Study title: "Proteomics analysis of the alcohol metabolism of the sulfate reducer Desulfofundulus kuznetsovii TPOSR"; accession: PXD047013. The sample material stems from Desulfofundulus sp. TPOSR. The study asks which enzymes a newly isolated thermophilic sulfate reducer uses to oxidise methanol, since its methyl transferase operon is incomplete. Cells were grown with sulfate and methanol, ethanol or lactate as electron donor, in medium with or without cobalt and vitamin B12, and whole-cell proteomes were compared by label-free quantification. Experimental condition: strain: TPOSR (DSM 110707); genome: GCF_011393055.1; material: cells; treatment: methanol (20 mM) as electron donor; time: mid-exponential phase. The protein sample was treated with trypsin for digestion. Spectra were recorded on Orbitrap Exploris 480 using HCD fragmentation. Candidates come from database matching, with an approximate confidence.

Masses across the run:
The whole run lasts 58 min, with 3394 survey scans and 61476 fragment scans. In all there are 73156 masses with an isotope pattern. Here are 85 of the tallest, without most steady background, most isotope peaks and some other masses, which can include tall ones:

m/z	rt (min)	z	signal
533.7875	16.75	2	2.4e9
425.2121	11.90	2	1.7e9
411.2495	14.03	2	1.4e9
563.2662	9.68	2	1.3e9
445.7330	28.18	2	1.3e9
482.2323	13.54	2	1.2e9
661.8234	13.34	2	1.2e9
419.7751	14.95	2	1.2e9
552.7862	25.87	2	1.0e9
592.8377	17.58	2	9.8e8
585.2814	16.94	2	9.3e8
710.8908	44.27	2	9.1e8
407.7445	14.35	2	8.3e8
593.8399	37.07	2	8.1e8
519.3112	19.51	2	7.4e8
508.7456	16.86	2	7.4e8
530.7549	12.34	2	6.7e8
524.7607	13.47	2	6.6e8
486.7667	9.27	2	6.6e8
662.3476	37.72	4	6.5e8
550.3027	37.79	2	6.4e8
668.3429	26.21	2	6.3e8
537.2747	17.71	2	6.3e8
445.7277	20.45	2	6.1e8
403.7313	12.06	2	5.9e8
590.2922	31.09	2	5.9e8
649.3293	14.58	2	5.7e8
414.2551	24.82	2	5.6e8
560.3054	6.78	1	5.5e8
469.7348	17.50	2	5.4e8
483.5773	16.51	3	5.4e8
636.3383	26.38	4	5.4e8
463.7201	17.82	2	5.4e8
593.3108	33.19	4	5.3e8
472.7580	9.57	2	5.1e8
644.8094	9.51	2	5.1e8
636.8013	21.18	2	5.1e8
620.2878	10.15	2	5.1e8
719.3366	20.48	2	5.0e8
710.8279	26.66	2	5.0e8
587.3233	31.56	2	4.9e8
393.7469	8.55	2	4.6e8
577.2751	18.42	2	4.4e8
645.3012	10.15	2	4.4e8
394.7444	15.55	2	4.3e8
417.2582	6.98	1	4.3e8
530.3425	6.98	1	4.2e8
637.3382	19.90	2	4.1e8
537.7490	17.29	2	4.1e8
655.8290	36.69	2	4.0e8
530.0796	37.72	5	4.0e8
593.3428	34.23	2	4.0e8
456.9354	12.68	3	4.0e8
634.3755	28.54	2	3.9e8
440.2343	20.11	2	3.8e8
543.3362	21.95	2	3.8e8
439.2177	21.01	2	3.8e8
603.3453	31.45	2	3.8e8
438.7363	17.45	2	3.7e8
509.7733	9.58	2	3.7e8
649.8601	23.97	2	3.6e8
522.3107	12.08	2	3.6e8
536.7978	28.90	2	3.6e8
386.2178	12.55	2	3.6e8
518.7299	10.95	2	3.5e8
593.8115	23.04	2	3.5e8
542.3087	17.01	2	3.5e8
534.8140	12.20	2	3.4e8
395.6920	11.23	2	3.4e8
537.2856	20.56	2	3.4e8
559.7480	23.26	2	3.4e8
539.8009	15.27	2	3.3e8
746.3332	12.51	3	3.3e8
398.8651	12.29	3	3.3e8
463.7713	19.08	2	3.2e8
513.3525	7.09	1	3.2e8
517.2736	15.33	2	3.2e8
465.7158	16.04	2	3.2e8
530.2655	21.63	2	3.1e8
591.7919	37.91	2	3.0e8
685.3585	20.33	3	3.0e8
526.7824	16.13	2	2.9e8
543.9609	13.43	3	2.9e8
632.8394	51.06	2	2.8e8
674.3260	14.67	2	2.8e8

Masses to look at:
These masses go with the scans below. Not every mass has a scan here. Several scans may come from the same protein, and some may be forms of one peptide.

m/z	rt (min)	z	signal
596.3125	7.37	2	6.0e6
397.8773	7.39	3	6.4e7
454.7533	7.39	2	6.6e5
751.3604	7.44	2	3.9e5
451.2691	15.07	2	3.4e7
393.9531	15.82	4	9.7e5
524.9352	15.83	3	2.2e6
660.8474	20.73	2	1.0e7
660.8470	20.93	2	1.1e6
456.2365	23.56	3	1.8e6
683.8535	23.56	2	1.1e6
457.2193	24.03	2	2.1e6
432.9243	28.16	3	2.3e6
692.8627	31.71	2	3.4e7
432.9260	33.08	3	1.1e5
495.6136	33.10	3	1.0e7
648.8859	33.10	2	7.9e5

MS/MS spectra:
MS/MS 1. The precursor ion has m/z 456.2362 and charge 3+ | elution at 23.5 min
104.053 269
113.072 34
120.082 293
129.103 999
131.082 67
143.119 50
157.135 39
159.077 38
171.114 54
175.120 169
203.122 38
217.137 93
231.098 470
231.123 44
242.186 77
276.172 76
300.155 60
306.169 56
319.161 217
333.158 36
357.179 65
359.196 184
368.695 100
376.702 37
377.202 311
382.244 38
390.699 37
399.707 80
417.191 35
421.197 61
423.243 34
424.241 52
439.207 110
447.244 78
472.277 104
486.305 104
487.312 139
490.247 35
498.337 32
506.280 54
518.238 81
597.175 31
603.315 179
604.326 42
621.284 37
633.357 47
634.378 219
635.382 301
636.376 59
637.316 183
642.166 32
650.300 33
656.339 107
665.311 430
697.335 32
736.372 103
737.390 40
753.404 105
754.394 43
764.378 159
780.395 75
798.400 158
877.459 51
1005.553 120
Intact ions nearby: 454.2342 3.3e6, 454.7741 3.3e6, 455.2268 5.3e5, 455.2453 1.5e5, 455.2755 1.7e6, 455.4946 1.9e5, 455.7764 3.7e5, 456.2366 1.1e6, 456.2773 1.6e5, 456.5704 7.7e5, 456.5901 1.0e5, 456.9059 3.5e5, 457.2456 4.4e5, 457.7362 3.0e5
Likeliest peptide: MERTFVMIKPD - 99%
Source protein: Nucleoside diphosphate kinase (ndk, A0A1M6DXY8, Desulfofundulus thermosubterraneus)
Labelled peaks:
104.053 269 immonium M
113.072 34 ?
120.082 293 immonium F
129.103 999 ?
131.082 67 ?
143.119 50 ?
157.135 39 ?
159.077 38 ?
171.114 54 ?
175.120 169 ?
203.122 38 ?
217.137 93 ?
231.098 470 y2
231.123 44 ?
242.186 77 ?
276.172 76 ?
300.155 60 ?
306.169 56 ?
319.161 217 ?
333.158 36 b5++
357.179 65 ?
359.196 184 y3
368.695 100 ?
376.702 37 ?
377.202 311 ?
382.244 38 ?
390.699 37 ?
399.707 80 ?
417.191 35 b3
421.197 61 ?
423.243 34 ?
424.241 52 ?
439.207 110 b7-H2O++
447.244 78 ?
472.277 104 y4
486.305 104 ?
487.312 139 ?
490.247 35 a4
498.337 32 ?
506.280 54 ?
518.238 81 b4
597.175 31 ?
603.315 179 y5
604.326 42 ?
621.284 37 ?
633.357 47 ?
634.378 219 ?
635.382 301 ?
636.376 59 ?
637.316 183 a5
642.166 32 ?
650.300 33 ?
656.339 107 ?
665.311 430 b5
697.335 32 ?
736.372 103 ?
737.390 40 ?
753.404 105 ?
754.394 43 ?
764.378 159 b6
780.395 75 ?
798.400 158 ?
877.459 51 ?
1005.553 120 ?

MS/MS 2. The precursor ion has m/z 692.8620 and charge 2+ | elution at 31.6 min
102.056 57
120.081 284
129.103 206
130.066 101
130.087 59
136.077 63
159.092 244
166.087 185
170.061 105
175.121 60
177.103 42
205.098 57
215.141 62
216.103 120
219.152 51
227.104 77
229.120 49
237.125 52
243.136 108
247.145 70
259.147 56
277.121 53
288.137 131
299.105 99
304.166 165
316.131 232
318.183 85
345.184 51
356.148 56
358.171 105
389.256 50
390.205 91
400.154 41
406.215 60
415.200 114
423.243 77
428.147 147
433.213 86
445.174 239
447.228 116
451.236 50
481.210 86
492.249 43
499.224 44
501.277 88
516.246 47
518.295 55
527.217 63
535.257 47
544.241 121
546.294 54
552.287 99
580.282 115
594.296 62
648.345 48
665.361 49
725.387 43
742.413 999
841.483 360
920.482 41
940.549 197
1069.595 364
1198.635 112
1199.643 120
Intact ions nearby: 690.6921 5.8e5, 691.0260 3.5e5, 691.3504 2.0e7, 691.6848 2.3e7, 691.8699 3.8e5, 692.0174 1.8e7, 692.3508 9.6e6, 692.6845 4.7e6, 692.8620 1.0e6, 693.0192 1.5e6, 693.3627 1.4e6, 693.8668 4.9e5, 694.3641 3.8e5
Likeliest peptide: WEEVVPEIVER - 99%
Source protein: Methylenetetrahydrofolate reductase (SAMN02745219_00964, A0A1M6DLP4, Desulfofundulus thermosubterraneus)
Labelled peaks:
102.056 57 immonium E
120.081 284 ?
129.103 206 ?
130.066 101 ?
130.087 59 ?
136.077 63 ?
159.092 244 immonium W
166.087 185 ?
170.061 105 ?
175.121 60 y1
177.103 42 ?
205.098 57 ?
215.141 62 internal EI-CO
216.103 120 ?
219.152 51 ?
227.104 77 internal PE
229.120 49 internal EV
237.125 52 ?
243.136 108 internal EI
247.145 70 ?
259.147 56 ?
277.121 53 ?
288.137 131 a2
299.105 99 ?
304.166 165 y2
316.131 232 b2
318.183 85 ?
345.184 51 ?
356.148 56 ?
358.171 105 ?
389.256 50 ?
390.205 91 ?
400.154 41 ?
406.215 60 ?
415.200 114 ?
423.243 77 ?
428.147 147 ?
433.213 86 ?
445.174 239 b3
447.228 116 ?
451.236 50 ?
481.210 86 ?
492.249 43 ?
499.224 44 ?
501.277 88 ?
516.246 47 a4
518.295 55 ?
527.217 63 ?
535.257 47 ?
544.241 121 b4
546.294 54 ?
552.287 99 ?
580.282 115 ?
594.296 62 ?
648.345 48 ?
665.361 49 ?
725.387 43 y6-NH3
742.413 999 y6
841.483 360 y7
920.482 41 ?
940.549 197 y8
1069.595 364 y9
1198.635 112 y10
1199.643 120 y10 13C

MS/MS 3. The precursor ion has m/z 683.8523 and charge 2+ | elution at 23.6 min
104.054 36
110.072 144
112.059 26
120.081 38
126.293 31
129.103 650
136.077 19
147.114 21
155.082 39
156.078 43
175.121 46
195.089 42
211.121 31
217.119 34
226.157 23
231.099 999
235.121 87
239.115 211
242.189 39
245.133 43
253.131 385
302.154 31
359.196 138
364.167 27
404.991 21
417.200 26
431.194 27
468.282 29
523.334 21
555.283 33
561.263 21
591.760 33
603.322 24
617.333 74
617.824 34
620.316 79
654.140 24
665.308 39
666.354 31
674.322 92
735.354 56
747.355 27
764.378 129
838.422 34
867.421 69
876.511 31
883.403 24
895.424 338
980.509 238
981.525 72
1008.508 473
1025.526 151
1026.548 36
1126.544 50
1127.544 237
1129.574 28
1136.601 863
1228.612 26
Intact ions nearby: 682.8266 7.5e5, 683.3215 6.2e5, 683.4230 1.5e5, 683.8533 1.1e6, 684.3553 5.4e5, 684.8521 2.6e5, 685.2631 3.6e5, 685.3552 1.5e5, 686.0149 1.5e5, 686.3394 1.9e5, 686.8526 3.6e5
The same neutral mass as scan 1, in a different charge state and at about the same time. Shared peaks include scan 1's b3, b5, b6, y2, y3 and y5.
Likeliest peptide: MERTFVMIKPD - 99%
Source protein: Nucleoside diphosphate kinase (ndk, A0A1M6DXY8, Desulfofundulus thermosubterraneus)
Labelled peaks:
104.054 36 immonium M
110.072 144 ?
112.059 26 ?
120.081 38 immonium F
126.293 31 ?
129.103 650 ?
136.077 19 ?
147.114 21 ?
155.082 39 ?
156.078 43 ?
175.121 46 ?
195.089 42 ?
211.121 31 ?
217.119 34 ?
226.157 23 internal KP
231.099 999 y2
235.121 87 ?
239.115 211 ?
242.189 39 internal IK
245.133 43 internal MI
253.131 385 ?
302.154 31 ?
359.196 138 y3
364.167 27 ?
404.991 21 ?
417.200 26 b3
431.194 27 ?
468.282 29 ?
523.334 21 ?
555.283 33 ?
561.263 21 ?
591.760 33 ?
603.322 24 y5
617.333 74 b10++
617.824 34 ?
620.316 79 ?
654.140 24 ?
665.308 39 b5
666.354 31 ?
674.322 92 ?
735.354 56 ?
747.355 27 b6-NH3
764.378 129 b6
838.422 34 ?
867.421 69 ?
876.511 31 ?
883.403 24 ?
895.424 338 b7
980.509 238 a8
981.525 72 ?
1008.508 473 b8
1025.526 151 ?
1026.548 36 ?
1126.544 50 ?
1127.544 237 ?
1129.574 28 ?
1136.601 863 b9
1228.612 26 ?

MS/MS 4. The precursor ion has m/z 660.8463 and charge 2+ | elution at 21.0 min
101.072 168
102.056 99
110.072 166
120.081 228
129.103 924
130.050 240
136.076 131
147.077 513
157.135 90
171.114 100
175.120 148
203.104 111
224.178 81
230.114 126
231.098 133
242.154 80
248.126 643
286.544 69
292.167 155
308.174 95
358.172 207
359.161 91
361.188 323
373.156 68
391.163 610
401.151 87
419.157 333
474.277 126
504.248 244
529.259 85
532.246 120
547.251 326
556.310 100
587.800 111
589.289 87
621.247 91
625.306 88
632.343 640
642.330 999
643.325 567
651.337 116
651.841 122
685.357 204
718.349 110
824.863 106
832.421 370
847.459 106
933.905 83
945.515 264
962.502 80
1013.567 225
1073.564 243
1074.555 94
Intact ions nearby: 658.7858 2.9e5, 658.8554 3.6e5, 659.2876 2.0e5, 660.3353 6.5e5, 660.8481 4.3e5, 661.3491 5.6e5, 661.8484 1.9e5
Likeliest peptide: KVEAGAEFIQTQ - 99%
Source protein: Methylenetetrahydrofolate reductase (SAMN02745219_00964, A0A1M6DLP4, Desulfofundulus thermosubterraneus)
Labelled peaks:
101.072 168 immonium Q
102.056 99 immonium E
110.072 166 ?
120.081 228 immonium F
129.103 924 ?
130.050 240 y1-NH3
136.076 131 ?
147.077 513 y1
157.135 90 ?
171.114 100 ?
175.120 148 ?
203.104 111 ?
224.178 81 ?
230.114 126 y2-H2O
231.098 133 y2-NH3
242.154 80 ?
248.126 643 y2
286.544 69 ?
292.167 155 ?
308.174 95 ?
358.172 207 y3-H2O
359.161 91 y3-NH3
361.188 323 ?
373.156 68 ?
391.163 610 ?
401.151 87 ?
419.157 333 ?
474.277 126 ?
504.248 244 ?
529.259 85 ?
532.246 120 ?
547.251 326 ?
556.310 100 b6
587.800 111 b11++
589.289 87 ?
621.247 91 ?
625.306 88 ?
632.343 640 ?
642.330 999 ?
643.325 567 ?
651.337 116 ?
651.841 122 precursor-H2O++
685.357 204 b7
718.349 110 ?
824.863 106 ?
832.421 370 b8
847.459 106 ?
933.905 83 ?
945.515 264 b9
962.502 80 ?
1013.567 225 ?
1073.564 243 b10
1074.555 94 ?

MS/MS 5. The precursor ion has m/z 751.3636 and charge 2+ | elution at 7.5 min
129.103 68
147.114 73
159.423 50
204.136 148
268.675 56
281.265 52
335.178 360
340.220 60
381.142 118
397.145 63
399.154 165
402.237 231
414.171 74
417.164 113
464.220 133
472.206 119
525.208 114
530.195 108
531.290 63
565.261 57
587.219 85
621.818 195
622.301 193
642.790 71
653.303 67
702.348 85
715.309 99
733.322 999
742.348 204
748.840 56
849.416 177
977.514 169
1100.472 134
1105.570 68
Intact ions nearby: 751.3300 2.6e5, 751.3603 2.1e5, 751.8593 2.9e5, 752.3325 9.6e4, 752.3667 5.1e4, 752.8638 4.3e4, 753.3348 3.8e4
Likeliest peptide: SGDHQKFGNEPSAK - 99%
Source protein: Methylenetetrahydrofolate reductase (SAMN02745219_00964, A0A1M6DLP4, Desulfofundulus thermosubterraneus)
Labelled peaks:
129.103 68 y1-H2O
147.114 73 y1
159.423 50 ?
204.136 148 ?
268.675 56 ?
281.265 52 ?
335.178 360 ?
340.220 60 ?
381.142 118 ?
397.145 63 b4
399.154 165 ?
402.237 231 y4
414.171 74 ?
417.164 113 ?
464.220 133 ?
472.206 119 ?
525.208 114 b5
530.195 108 ?
531.290 63 ?
565.261 57 ?
587.219 85 ?
621.818 195 y11++
622.301 193 ?
642.790 71 b12++
653.303 67 b6
702.348 85 y7
715.309 99 ?
733.322 999 ?
742.348 204 precursor-H2O++
748.840 56 ?
849.416 177 y8
977.514 169 y9
1100.472 134 b10
1105.570 68 y10

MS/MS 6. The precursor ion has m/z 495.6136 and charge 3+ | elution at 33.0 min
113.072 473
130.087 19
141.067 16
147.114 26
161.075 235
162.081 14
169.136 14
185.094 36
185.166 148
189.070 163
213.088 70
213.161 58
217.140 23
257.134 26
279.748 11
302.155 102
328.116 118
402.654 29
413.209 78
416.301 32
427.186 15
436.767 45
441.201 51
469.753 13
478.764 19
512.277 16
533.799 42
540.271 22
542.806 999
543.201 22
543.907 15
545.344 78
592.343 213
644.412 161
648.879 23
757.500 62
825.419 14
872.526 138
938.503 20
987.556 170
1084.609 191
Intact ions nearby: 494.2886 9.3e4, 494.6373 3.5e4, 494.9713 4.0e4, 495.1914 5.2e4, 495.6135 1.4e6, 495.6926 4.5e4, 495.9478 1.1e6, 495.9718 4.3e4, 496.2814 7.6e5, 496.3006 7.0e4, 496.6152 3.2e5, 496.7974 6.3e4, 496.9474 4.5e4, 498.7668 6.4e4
Likeliest peptide: GMIVPDDIVERLK - 99%
Source protein: Methylenetetrahydrofolate reductase (SAMN02745219_00964, A0A1M6DLP4, Desulfofundulus thermosubterraneus)
Labelled peaks:
113.072 473 ?
130.087 19 y1-NH3
141.067 16 ?
147.114 26 y1
161.075 235 a2
162.081 14 a2 13C
169.136 14 ?
185.094 36 internal PD-CO
185.166 148 internal IV-CO
189.070 163 b2
213.088 70 internal PD
213.161 58 internal IV
217.140 23 ?
257.134 26 ?
279.748 11 ?
302.155 102 b3
328.116 118 internal PDD
402.654 29 ?
413.209 78 ?
416.301 32 y3
427.186 15 internal VPDD
436.767 45 y7++
441.201 51 internal PDDI
469.753 13 ?
478.764 19 ?
512.277 16 ?
533.799 42 y9-H2O++
540.271 22 internal PDDIV
542.806 999 y9++
543.201 22 ?
543.907 15 ?
545.344 78 y4
592.343 213 y10++
644.412 161 y5
648.879 23 y11++
757.500 62 y6
825.419 14 ?
872.526 138 y7
938.503 20 ?
987.556 170 y8
1084.609 191 y9

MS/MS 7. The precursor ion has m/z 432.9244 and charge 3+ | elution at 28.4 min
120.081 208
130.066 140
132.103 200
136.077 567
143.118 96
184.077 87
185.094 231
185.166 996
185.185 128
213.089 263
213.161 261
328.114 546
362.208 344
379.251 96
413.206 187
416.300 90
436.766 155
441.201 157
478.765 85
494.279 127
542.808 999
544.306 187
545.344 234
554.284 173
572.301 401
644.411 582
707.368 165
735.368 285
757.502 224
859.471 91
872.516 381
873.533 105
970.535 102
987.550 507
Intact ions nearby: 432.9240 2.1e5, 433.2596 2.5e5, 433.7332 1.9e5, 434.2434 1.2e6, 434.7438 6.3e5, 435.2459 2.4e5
Compared with scan 6, this peptide measures about 188.07 Da lighter. Recurring here: that scan's y3, y4, y5, y6, y7, y7++, y8 and y9++.
Likeliest peptide: IVPDDIVERLK - 99%
Source protein: Methylenetetrahydrofolate reductase (SAMN02745219_00964, A0A1M6DLP4, Desulfofundulus thermosubterraneus)
Labelled peaks:
120.081 208 ?
130.066 140 ?
132.103 200 ?
136.077 567 ?
143.118 96 ?
184.077 87 ?
185.094 231 internal PD-CO
185.166 996 a2
185.185 128 ?
213.089 263 internal PD
213.161 261 b2
328.114 546 internal PDD
362.208 344 y9+++
379.251 96 y6++
413.206 187 ?
416.300 90 y3
436.766 155 y7++
441.201 157 internal PDDI
478.765 85 ?
494.279 127 y8++
542.808 999 y9++
544.306 187 ?
545.344 234 y4
554.284 173 ?
572.301 401 ?
644.411 582 y5
707.368 165 ?
735.368 285 ?
757.502 224 y6
859.471 91 ?
872.516 381 y7
873.533 105 ?
970.535 102 ?
987.550 507 y8

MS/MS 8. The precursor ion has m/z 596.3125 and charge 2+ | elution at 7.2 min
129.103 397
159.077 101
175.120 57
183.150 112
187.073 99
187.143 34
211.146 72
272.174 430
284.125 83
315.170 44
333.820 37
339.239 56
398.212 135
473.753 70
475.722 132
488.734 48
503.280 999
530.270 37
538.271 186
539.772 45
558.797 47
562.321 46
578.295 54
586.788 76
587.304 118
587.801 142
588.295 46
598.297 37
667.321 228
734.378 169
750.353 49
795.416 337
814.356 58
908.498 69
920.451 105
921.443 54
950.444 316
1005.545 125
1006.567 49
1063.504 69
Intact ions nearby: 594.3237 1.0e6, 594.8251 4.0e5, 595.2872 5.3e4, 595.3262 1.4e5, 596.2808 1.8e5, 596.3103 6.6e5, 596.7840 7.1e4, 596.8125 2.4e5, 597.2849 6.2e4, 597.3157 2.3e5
Likeliest peptide: GEPIKEHEPR - 99%
Source protein: Methylenetetrahydrofolate reductase (SAMN02745219_00964, A0A1M6DLP4, Desulfofundulus thermosubterraneus)
Labelled peaks:
129.103 397 ?
159.077 101 a2
175.120 57 y1
183.150 112 internal PI-CO
187.073 99 b2
187.143 34 ?
211.146 72 internal PI
272.174 430 y2
284.125 83 b3
315.170 44 ?
333.820 37 ?
339.239 56 internal PIK
398.212 135 y6++
473.753 70 ?
475.722 132 ?
488.734 48 ?
503.280 999 y8++
530.270 37 ?
538.271 186 y4
539.772 45 ?
558.797 47 y9-H2O++
562.321 46 ?
578.295 54 ?
586.788 76 ?
587.304 118 precursor-H2O++
587.801 142 precursor-NH3++
588.295 46 ?
598.297 37 ?
667.321 228 y5
734.378 169 ?
750.353 49 ?
795.416 337 y6
814.356 58 ?
908.498 69 y7
920.451 105 b8
921.443 54 ?
950.444 316 ?
1005.545 125 y8
1006.567 49 ?
1063.504 69 ?

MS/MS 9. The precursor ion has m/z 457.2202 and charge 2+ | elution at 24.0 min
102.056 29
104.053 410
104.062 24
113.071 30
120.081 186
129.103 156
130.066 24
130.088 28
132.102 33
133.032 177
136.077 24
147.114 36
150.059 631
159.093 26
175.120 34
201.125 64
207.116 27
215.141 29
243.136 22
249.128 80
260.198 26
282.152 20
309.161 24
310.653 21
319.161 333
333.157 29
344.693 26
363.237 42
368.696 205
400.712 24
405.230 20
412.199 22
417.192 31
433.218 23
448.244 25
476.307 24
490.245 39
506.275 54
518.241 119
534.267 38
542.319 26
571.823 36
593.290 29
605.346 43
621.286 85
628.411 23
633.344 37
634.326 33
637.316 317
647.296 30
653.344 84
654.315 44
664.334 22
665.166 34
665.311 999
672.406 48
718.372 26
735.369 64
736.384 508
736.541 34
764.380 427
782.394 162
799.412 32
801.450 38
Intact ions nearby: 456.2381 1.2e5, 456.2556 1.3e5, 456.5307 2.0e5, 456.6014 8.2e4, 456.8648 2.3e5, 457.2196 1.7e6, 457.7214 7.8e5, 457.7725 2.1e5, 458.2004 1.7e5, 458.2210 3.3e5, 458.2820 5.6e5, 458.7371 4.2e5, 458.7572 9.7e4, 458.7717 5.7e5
Against scan 1, the neutral mass is about 453.26 Da lighter. Recurring here: scan 1's b3, b4, b5, b5++ and b6. Shifted by that mass: that scan's y5 to 150.059 (y1 here).
Likeliest peptide: MERTFVM - 99%
Source protein: Nucleoside diphosphate kinase (ndk, A0A1M6DXY8, Desulfofundulus thermosubterraneus)
Labelled peaks:
102.056 29 immonium E
104.053 410 immonium M
104.062 24 ?
113.071 30 ?
120.081 186 immonium F
129.103 156 ?
130.066 24 ?
130.088 28 ?
132.102 33 ?
133.032 177 ?
136.077 24 ?
147.114 36 ?
150.059 631 y1
159.093 26 ?
175.120 34 ?
201.125 64 ?
207.116 27 ?
215.141 29 ?
243.136 22 ?
249.128 80 y2
260.198 26 ?
282.152 20 ?
309.161 24 ?
310.653 21 ?
319.161 333 ?
333.157 29 b5++
344.693 26 ?
363.237 42 ?
368.696 205 ?
400.712 24 ?
405.230 20 internal RTF
412.199 22 ?
417.192 31 b3
433.218 23 ?
448.244 25 ?
476.307 24 ?
490.245 39 a4
506.275 54 ?
518.241 119 b4
534.267 38 internal ERTF
542.319 26 ?
571.823 36 ?
593.290 29 ?
605.346 43 ?
621.286 85 ?
628.411 23 ?
633.344 37 ?
634.326 33 ?
637.316 317 a5
647.296 30 b5-H2O
653.344 84 y5
654.315 44 ?
664.334 22 ?
665.166 34 ?
665.311 999 b5
672.406 48 ?
718.372 26 ?
735.369 64 ?
736.384 508 a6
736.541 34 ?
764.380 427 b6
782.394 162 y6
799.412 32 ?
801.450 38 ?

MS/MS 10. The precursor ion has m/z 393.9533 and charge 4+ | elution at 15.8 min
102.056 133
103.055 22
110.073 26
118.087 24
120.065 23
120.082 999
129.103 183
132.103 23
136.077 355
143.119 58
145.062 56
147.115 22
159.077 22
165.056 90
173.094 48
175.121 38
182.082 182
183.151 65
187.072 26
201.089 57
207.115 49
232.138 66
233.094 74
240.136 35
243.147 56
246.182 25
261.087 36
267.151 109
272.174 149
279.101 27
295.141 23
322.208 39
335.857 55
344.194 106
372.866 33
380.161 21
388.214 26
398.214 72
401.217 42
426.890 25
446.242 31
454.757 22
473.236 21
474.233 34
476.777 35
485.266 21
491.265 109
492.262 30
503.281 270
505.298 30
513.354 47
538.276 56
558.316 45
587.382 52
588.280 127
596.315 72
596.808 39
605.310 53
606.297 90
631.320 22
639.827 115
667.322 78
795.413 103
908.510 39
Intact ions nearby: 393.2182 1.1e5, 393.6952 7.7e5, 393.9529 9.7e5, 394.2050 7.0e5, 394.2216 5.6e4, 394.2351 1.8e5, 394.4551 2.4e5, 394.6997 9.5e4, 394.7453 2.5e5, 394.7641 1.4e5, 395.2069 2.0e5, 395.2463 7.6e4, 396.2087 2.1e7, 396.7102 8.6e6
Compared with scan 8, the neutral mass is about 381.17 Da heavier. Shared peaks include that scan's y1, y2, y4, y5, y6, y6++, y7 and y8++.
Likeliest peptide: FFSGEPIKEHEPR - 99%
Source protein: Methylenetetrahydrofolate reductase (SAMN02745219_00964, A0A1M6DLP4, Desulfofundulus thermosubterraneus)
Labelled peaks:
102.056 133 immonium E
103.055 22 ?
110.073 26 immonium H
118.087 24 ?
120.065 23 ?
120.082 999 immonium F
129.103 183 ?
132.103 23 ?
136.077 355 ?
143.119 58 ?
145.062 56 internal SG
147.115 22 ?
159.077 22 internal GE-CO
165.056 90 ?
173.094 48 ?
175.121 38 y1
182.082 182 ?
183.151 65 ?
187.072 26 internal GE
201.089 57 ?
207.115 49 ?
232.138 66 ?
233.094 74 ?
240.136 35 ?
243.147 56 ?
246.182 25 ?
261.087 36 ?
267.151 109 a2
272.174 149 y2
279.101 27 ?
295.141 23 b2
322.208 39 ?
335.857 55 y8+++
344.194 106 ?
372.866 33 ?
380.161 21 ?
388.214 26 ?
398.214 72 y6++
401.217 42 y3
426.890 25 y11+++
446.242 31 y7-NH3++
454.757 22 y7++
473.236 21 ?
474.233 34 ?
476.777 35 ?
485.266 21 ?
491.265 109 ?
492.262 30 ?
503.281 270 y8++
505.298 30 ?
513.354 47 ?
538.276 56 y4
558.316 45 ?
587.382 52 ?
588.280 127 ?
596.315 72 y10++
596.808 39 ?
605.310 53 ?
606.297 90 ?
631.320 22 y11-NH3++
639.827 115 y11++
667.322 78 y5
795.413 103 y6
908.510 39 y7

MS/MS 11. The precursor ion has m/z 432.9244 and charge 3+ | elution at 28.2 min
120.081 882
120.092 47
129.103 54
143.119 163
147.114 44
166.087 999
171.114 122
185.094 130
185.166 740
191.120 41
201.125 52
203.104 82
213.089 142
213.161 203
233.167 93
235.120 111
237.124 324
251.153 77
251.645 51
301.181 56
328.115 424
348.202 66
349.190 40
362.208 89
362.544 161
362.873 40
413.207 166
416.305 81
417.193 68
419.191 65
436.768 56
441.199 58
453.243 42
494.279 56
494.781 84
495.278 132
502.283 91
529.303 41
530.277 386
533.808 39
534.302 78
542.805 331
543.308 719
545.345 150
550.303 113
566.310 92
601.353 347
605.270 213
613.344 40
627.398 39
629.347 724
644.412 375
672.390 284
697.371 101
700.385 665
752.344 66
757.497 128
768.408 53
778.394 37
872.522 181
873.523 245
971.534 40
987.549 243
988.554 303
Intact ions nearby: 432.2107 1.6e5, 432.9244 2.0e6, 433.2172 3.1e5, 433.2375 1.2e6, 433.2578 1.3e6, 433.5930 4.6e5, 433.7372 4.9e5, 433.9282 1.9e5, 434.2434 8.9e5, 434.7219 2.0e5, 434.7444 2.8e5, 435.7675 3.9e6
The same precursor as scan 7 and at about the same time. Shared peaks include scan 7's y5, y6, y7, y7++, y8, y8++, y9++ and y9+++.
Likeliest peptide: IVPDDIVERLK - 99%
Source protein: Methylenetetrahydrofolate reductase (SAMN02745219_00964, A0A1M6DLP4, Desulfofundulus thermosubterraneus)
Labelled peaks:
120.081 882 ?
120.092 47 ?
129.103 54 y1-H2O
143.119 163 ?
147.114 44 y1
166.087 999 ?
171.114 122 ?
185.094 130 ?
185.166 740 a2
191.120 41 ?
201.125 52 ?
203.104 82 ?
213.089 142 ?
213.161 203 b2
233.167 93 ?
235.120 111 ?
237.124 324 ?
251.153 77 ?
251.645 51 ?
301.181 56 ?
328.115 424 internal PDD
348.202 66 ?
349.190 40 ?
362.208 89 y9+++
362.544 161 ?
362.873 40 ?
413.207 166 ?
416.305 81 y3
417.193 68 ?
419.191 65 ?
436.768 56 y7++
441.199 58 internal PDDI
453.243 42 ?
494.279 56 y8++
494.781 84 ?
495.278 132 ?
502.283 91 ?
529.303 41 ?
530.277 386 ?
533.808 39 y9-H2O++
534.302 78 ?
542.805 331 y9++
543.308 719 ?
545.345 150 y4
550.303 113 ?
566.310 92 ?
601.353 347 ?
605.270 213 ?
613.344 40 ?
627.398 39 ?
629.347 724 ?
644.412 375 y5
672.390 284 ?
697.371 101 ?
700.385 665 ?
752.344 66 ?
757.497 128 y6
768.408 53 ?
778.394 37 ?
872.522 181 y7
873.523 245 ?
971.534 40 ?
987.549 243 y8
988.554 303 y8 13C

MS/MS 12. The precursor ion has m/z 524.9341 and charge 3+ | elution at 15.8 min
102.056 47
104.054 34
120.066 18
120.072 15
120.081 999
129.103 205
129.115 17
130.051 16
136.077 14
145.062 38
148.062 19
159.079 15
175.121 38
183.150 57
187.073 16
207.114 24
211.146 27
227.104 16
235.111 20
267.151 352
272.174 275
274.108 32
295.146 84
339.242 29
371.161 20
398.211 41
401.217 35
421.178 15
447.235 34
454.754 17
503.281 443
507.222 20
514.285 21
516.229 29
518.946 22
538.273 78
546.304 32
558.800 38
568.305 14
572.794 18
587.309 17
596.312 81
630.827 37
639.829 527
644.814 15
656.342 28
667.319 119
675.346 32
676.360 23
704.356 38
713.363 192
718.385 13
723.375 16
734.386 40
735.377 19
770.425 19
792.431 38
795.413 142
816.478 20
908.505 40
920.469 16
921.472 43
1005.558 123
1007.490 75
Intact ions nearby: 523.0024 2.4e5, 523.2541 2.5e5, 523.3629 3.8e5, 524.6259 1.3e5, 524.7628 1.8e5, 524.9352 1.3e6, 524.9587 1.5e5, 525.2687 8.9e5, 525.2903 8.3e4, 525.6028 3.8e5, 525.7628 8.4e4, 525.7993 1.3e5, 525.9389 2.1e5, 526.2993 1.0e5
The same neutral mass as scan 10, in a different charge state and at about the same time. Shared peaks include scan 10's y5, y6, y6++, y7, y7++, y8++, y10++ and y11++.
Likeliest peptide: FFSGEPIKEHEPR - 99%
Source protein: Methylenetetrahydrofolate reductase (SAMN02745219_00964, A0A1M6DLP4, Desulfofundulus thermosubterraneus)
Labelled peaks:
102.056 47 immonium E
104.054 34 ?
120.066 18 ?
120.072 15 ?
120.081 999 immonium F
129.103 205 ?
129.115 17 immonium R
130.051 16 ?
136.077 14 ?
145.062 38 internal SG
148.062 19 ?
159.079 15 internal GE-CO
175.121 38 y1
183.150 57 internal PI-CO
187.073 16 internal GE
207.114 24 internal FS-CO
211.146 27 internal PI
227.104 16 internal EP
235.111 20 internal FS
267.151 352 a2
272.174 275 y2
274.108 32 ?
295.146 84 b2
339.242 29 internal PIK
371.161 20 internal SGEP
398.211 41 y6++
401.217 35 y3
421.178 15 ?
447.235 34 ?
454.754 17 y7++
503.281 443 y8++
507.222 20 ?
514.285 21 ?
516.229 29 ?
518.946 22 ?
538.273 78 y4
546.304 32 ?
558.800 38 y9-H2O++
568.305 14 ?
572.794 18 ?
587.309 17 y10-H2O++
596.312 81 y10++
630.827 37 y11-H2O++
639.829 527 y11++
644.814 15 ?
656.342 28 ?
667.319 119 y5
675.346 32 ?
676.360 23 ?
704.356 38 y12-H2O++
713.363 192 y12++
718.385 13 ?
723.375 16 ?
734.386 40 internal PIKEHE
735.377 19 ?
770.425 19 ?
792.431 38 ?
795.413 142 y6
816.478 20 ?
908.505 40 y7
920.469 16 ?
921.472 43 ?
1005.558 123 y8
1007.490 75 ?

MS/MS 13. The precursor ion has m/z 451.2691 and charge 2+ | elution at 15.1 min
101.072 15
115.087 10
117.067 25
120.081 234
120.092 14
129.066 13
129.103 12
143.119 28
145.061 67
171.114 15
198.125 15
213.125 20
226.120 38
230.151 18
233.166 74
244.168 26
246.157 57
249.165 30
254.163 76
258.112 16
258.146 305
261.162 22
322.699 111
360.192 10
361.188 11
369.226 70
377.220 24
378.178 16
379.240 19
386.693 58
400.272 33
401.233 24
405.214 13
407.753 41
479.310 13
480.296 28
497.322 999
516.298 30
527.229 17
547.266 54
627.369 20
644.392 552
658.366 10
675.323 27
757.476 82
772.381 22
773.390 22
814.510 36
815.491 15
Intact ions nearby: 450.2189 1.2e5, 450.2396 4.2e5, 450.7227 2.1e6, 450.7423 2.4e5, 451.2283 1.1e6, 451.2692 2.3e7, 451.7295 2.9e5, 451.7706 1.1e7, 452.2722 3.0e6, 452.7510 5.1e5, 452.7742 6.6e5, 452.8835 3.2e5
Likeliest peptide: SGLFPRPK - 99%
Source protein: Methylenetetrahydrofolate reductase (SAMN02745219_00964, A0A1M6DLP4, Desulfofundulus thermosubterraneus)
Labelled peaks:
101.072 15 ?
115.087 10 ?
117.067 25 a2
120.081 234 immonium F
120.092 14 ?
129.066 13 ?
129.103 12 y1-H2O
143.119 28 internal GL-CO
145.061 67 b2
171.114 15 internal GL
198.125 15 ?
213.125 20 ?
226.120 38 ?
230.151 18 a3
233.166 74 internal LF-CO
244.168 26 y2
246.157 57 ?
249.165 30 y4++
254.163 76 internal PR
258.112 16 ?
258.146 305 b3
261.162 22 internal LF
322.699 111 y5++
360.192 10 ?
361.188 11 ?
369.226 70 ?
377.220 24 a4
378.178 16 ?
379.240 19 y6++
386.693 58 ?
400.272 33 y3
401.233 24 internal FPR
405.214 13 b4
407.753 41 y7++
479.310 13 y4-H2O
480.296 28 y4-NH3
497.322 999 y4
516.298 30 ?
527.229 17 ?
547.266 54 ?
627.369 20 y5-NH3
644.392 552 y5
658.366 10 b6
675.323 27 ?
757.476 82 y6
772.381 22 ?
773.390 22 ?
814.510 36 ?
815.491 15 ?

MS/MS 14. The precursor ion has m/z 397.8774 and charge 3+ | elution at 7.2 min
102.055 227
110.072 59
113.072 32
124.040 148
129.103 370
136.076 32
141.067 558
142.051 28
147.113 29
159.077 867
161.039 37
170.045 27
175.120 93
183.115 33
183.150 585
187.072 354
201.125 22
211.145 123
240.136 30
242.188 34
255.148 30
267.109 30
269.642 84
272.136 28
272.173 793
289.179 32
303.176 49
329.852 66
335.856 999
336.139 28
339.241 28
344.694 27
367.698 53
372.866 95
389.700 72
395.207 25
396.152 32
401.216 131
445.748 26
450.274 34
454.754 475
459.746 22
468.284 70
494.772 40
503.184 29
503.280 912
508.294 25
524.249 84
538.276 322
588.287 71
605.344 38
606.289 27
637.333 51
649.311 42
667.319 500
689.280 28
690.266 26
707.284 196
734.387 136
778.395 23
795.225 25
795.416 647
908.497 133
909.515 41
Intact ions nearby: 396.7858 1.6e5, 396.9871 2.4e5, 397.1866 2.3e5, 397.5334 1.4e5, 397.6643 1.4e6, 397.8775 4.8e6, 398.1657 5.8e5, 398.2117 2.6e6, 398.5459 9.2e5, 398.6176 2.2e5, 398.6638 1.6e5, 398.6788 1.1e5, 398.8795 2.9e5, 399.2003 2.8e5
Same neutral mass as scan 8, in a different charge state and at about the same time. Recurring here: that scan's b2, y1, y2, y4, y5, y6, y7 and y8++.
Likeliest peptide: GEPIKEHEPR - 99%
Source protein: Methylenetetrahydrofolate reductase (SAMN02745219_00964, A0A1M6DLP4, Desulfofundulus thermosubterraneus)
Labelled peaks:
102.055 227 immonium E
110.072 59 immonium H
113.072 32 ?
124.040 148 ?
129.103 370 ?
136.076 32 ?
141.067 558 ?
142.051 28 ?
147.113 29 ?
159.077 867 a2
161.039 37 ?
170.045 27 ?
175.120 93 y1
183.115 33 ?
183.150 585 internal PI-CO
187.072 354 b2
201.125 22 ?
211.145 123 internal PI
240.136 30 ?
242.188 34 internal IK
255.148 30 y2-NH3
267.109 30 internal EH
269.642 84 y4++
272.136 28 ?
272.173 793 y2
289.179 32 ?
303.176 49 ?
329.852 66 ?
335.856 999 y8+++
336.139 28 ?
339.241 28 internal PIK
344.694 27 ?
367.698 53 ?
372.866 95 ?
389.700 72 y6-NH3++
395.207 25 internal KEH
396.152 32 internal EHE
401.216 131 y3
445.748 26 y7-H2O++
450.274 34 ?
454.754 475 y7++
459.746 22 ?
468.284 70 internal EPIK
494.772 40 y8-NH3++
503.184 29 ?
503.280 912 y8++
508.294 25 internal IKEH
524.249 84 internal KEHE
538.276 322 y4
588.287 71 ?
605.344 38 internal PIKEH
606.289 27 ?
637.333 51 ?
649.311 42 y5-H2O
667.319 500 y5
689.280 28 ?
690.266 26 ?
707.284 196 ?
734.387 136 internal PIKEHE
778.395 23 y6-NH3
795.225 25 ?
795.416 647 y6
908.497 133 y7
909.515 41 ?

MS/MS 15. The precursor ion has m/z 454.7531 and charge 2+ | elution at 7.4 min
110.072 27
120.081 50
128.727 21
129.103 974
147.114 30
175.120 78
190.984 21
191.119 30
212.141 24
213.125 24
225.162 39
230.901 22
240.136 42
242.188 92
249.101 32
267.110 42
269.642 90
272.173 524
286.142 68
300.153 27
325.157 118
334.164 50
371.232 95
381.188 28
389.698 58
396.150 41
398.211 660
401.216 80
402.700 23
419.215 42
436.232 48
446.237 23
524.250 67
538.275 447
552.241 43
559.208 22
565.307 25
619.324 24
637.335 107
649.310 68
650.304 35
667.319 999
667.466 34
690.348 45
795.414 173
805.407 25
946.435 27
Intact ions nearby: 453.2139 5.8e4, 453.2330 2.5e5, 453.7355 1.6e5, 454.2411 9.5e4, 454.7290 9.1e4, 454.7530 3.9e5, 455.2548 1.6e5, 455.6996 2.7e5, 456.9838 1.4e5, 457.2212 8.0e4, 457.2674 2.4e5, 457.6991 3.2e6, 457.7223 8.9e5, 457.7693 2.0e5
Relative to scan 14, the neutral mass is about 283.12 Da lighter. The two peak together, so the shorter may have broken off the longer in the ion source. Shared peaks include that scan's y1, y2, y3, y4, y4++, y5 and y6.
Likeliest peptide: IKEHEPR - 99%
Source protein: Methylenetetrahydrofolate reductase (SAMN02745219_00964, A0A1M6DLP4, Desulfofundulus thermosubterraneus)
Labelled peaks:
110.072 27 immonium H
120.081 50 ?
128.727 21 ?
129.103 974 ?
147.114 30 ?
175.120 78 y1
190.984 21 ?
191.119 30 ?
212.141 24 ?
213.125 24 ?
225.162 39 b2-NH3
230.901 22 ?
240.136 42 ?
242.188 92 b2
249.101 32 internal EH-H2O
267.110 42 internal EH
269.642 90 y4++
272.173 524 y2
286.142 68 ?
300.153 27 ?
325.157 118 y5-H2O++
334.164 50 y5++
371.232 95 b3
381.188 28 ?
389.698 58 y6-NH3++
396.150 41 ?
398.211 660 y6++
401.216 80 y3
402.700 23 ?
419.215 42 ?
436.232 48 ?
446.237 23 precursor-NH3++
524.250 67 internal KEHE
538.275 447 y4
552.241 43 ?
559.208 22 ?
565.307 25 ?
619.324 24 b5-H2O
637.335 107 b5
649.310 68 y5-H2O
650.304 35 ?
667.319 999 y5
667.466 34 ?
690.348 45 ?
795.414 173 y6
805.407 25 ?
946.435 27 ?

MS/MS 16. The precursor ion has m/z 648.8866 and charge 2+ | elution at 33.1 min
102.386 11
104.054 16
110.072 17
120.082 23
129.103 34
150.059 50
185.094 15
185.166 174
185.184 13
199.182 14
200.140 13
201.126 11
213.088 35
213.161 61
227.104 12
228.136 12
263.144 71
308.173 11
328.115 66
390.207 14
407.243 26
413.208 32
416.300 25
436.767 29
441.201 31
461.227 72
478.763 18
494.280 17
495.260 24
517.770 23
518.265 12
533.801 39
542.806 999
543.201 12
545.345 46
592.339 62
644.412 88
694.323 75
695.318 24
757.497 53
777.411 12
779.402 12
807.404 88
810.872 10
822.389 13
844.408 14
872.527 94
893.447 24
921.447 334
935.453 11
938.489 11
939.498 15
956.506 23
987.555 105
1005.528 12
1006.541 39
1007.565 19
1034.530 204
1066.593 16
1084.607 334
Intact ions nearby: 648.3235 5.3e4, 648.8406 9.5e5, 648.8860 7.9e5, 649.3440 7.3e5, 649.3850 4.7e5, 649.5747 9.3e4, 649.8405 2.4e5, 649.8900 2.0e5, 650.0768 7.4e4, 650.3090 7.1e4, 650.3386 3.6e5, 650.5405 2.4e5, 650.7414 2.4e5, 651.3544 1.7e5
The same neutral mass as scan 7, in a different charge state, but 5 min later. The peaks in common include scan 7's y4, y5, y6, y7, y7++, y8, y8++ and y9++.
Likeliest peptide: IVPDDIVERLK - 99%
Source protein: Methylenetetrahydrofolate reductase (SAMN02745219_00964, A0A1M6DLP4, Desulfofundulus thermosubterraneus)
Labelled peaks:
102.386 11 ?
104.054 16 ?
110.072 17 ?
120.082 23 ?
129.103 34 y1-H2O
150.059 50 ?
185.094 15 internal PD-CO
185.166 174 a2
185.184 13 ?
199.182 14 ?
200.140 13 ?
201.126 11 ?
213.088 35 internal PD
213.161 61 b2
227.104 12 ?
228.136 12 ?
263.144 71 ?
308.173 11 ?
328.115 66 internal PDD
390.207 14 ?
407.243 26 ?
413.208 32 ?
416.300 25 y3
436.767 29 y7++
441.201 31 internal PDDI
461.227 72 ?
478.763 18 ?
494.280 17 y8++
495.260 24 ?
517.770 23 ?
518.265 12 ?
533.801 39 y9-H2O++
542.806 999 y9++
543.201 12 ?
545.345 46 y4
592.339 62 y10++
644.412 88 y5
694.323 75 ?
695.318 24 ?
757.497 53 y6
777.411 12 ?
779.402 12 ?
807.404 88 ?
810.872 10 ?
822.389 13 ?
844.408 14 ?
872.527 94 y7
893.447 24 ?
921.447 334 ?
935.453 11 ?
938.489 11 ?
939.498 15 ?
956.506 23 ?
987.555 105 y8
1005.528 12 ?
1006.541 39 ?
1007.565 19 ?
1034.530 204 ?
1066.593 16 y9-H2O
1084.607 334 y9

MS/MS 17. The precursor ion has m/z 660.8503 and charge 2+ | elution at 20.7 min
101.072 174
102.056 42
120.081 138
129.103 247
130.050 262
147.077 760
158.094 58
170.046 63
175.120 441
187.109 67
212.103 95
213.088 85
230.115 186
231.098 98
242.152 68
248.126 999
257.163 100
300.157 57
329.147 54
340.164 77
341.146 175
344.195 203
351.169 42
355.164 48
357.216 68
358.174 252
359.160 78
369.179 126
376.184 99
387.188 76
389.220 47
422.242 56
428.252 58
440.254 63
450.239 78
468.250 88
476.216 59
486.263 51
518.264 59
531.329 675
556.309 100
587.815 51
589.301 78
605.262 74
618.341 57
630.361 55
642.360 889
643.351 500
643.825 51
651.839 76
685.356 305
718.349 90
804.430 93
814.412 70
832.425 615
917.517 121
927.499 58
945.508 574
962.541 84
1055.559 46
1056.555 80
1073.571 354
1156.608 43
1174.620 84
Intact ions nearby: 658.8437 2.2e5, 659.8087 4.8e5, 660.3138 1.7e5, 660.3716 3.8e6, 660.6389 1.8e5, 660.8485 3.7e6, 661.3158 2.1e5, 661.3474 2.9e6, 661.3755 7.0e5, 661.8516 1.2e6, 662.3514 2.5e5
The same precursor as scan 4 and at about the same time. Recurring here: that scan's b6, b7, b8, b9, b10, y1 and y2.
Likeliest peptide: KVEAGAEFIQTQ - 99%
Source protein: Methylenetetrahydrofolate reductase (SAMN02745219_00964, A0A1M6DLP4, Desulfofundulus thermosubterraneus)
Labelled peaks:
101.072 174 immonium Q
102.056 42 immonium E
120.081 138 immonium F
129.103 247 ?
130.050 262 y1-NH3
147.077 760 y1
158.094 58 ?
170.046 63 ?
175.120 441 ?
187.109 67 ?
212.103 95 ?
213.088 85 ?
230.115 186 y2-H2O
231.098 98 y2-NH3
242.152 68 internal IQ
248.126 999 y2
257.163 100 ?
300.157 57 internal VEA
329.147 54 internal EAGA
340.164 77 ?
341.146 175 ?
344.195 203 ?
351.169 42 ?
355.164 48 ?
357.216 68 b3
358.174 252 y3-H2O
359.160 78 y3-NH3
369.179 126 ?
376.184 99 y3
387.188 76 ?
389.220 47 internal FIQ
422.242 56 ?
428.252 58 b4
440.254 63 ?
450.239 78 ?
468.250 88 b5-NH3
476.216 59 ?
486.263 51 ?
518.264 59 internal EFIQ
531.329 675 ?
556.309 100 b6
587.815 51 b11++
589.301 78 ?
605.262 74 ?
618.341 57 ?
630.361 55 ?
642.360 889 ?
643.351 500 ?
643.825 51 ?
651.839 76 precursor-H2O++
685.356 305 b7
718.349 90 ?
804.430 93 a8
814.412 70 b8-H2O
832.425 615 b8
917.517 121 a9
927.499 58 b9-H2O
945.508 574 b9
962.541 84 ?
1055.559 46 b10-H2O
1056.555 80 ?
1073.571 354 b10
1156.608 43 b11-H2O
1174.620 84 b11

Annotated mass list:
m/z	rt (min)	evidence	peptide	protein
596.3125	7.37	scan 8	GEPIKEHEPR	Methylenetetrahydrofolate reductase (A0A1M6DLP4)
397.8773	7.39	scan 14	GEPIKEHEPR	Methylenetetrahydrofolate reductase (A0A1M6DLP4)
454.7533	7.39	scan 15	IKEHEPR	Methylenetetrahydrofolate reductase (A0A1M6DLP4)
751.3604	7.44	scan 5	SGDHQKFGNEPSAK	Methylenetetrahydrofolate reductase (A0A1M6DLP4)
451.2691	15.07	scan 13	SGLFPRPK	Methylenetetrahydrofolate reductase (A0A1M6DLP4)
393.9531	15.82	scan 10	FFSGEPIKEHEPR	Methylenetetrahydrofolate reductase (A0A1M6DLP4)
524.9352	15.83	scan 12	FFSGEPIKEHEPR	Methylenetetrahydrofolate reductase (A0A1M6DLP4)
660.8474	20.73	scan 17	KVEAGAEFIQTQ	Methylenetetrahydrofolate reductase (A0A1M6DLP4)
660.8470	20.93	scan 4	KVEAGAEFIQTQ	Methylenetetrahydrofolate reductase (A0A1M6DLP4)
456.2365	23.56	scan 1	MERTFVMIKPD	ndk
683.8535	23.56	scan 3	MERTFVMIKPD	ndk
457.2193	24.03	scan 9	MERTFVM	ndk
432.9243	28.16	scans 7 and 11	IVPDDIVERLK	Methylenetetrahydrofolate reductase (A0A1M6DLP4)
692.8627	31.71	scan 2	WEEVVPEIVER	Methylenetetrahydrofolate reductase (A0A1M6DLP4)
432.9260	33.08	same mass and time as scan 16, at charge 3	IVPDDIVERLK	Methylenetetrahydrofolate reductase (A0A1M6DLP4)
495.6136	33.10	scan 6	GMIVPDDIVERLK	Methylenetetrahydrofolate reductase (A0A1M6DLP4)
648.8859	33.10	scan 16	IVPDDIVERLK	Methylenetetrahydrofolate reductase (A0A1M6DLP4)

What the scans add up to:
- Scans 1, 3 and 9: 2 peptides of Nucleoside diphosphate kinase (ndk, A0A1M6DXY8, Desulfofundulus thermosubterraneus). These scans cover residues 1-11 of its 149 residues.
- Scans 2, 4, 5, 6, 7, 8, 10, 11, 12, 13, 14, 15, 16 and 17: 9 peptides of Methylenetetrahydrofolate reductase (SAMN02745219_00964, A0A1M6DLP4, Desulfofundulus thermosubterraneus). These scans cover residues 108-121, 144-156, 180-191, 239-251 and 287-305 of its 307 residues.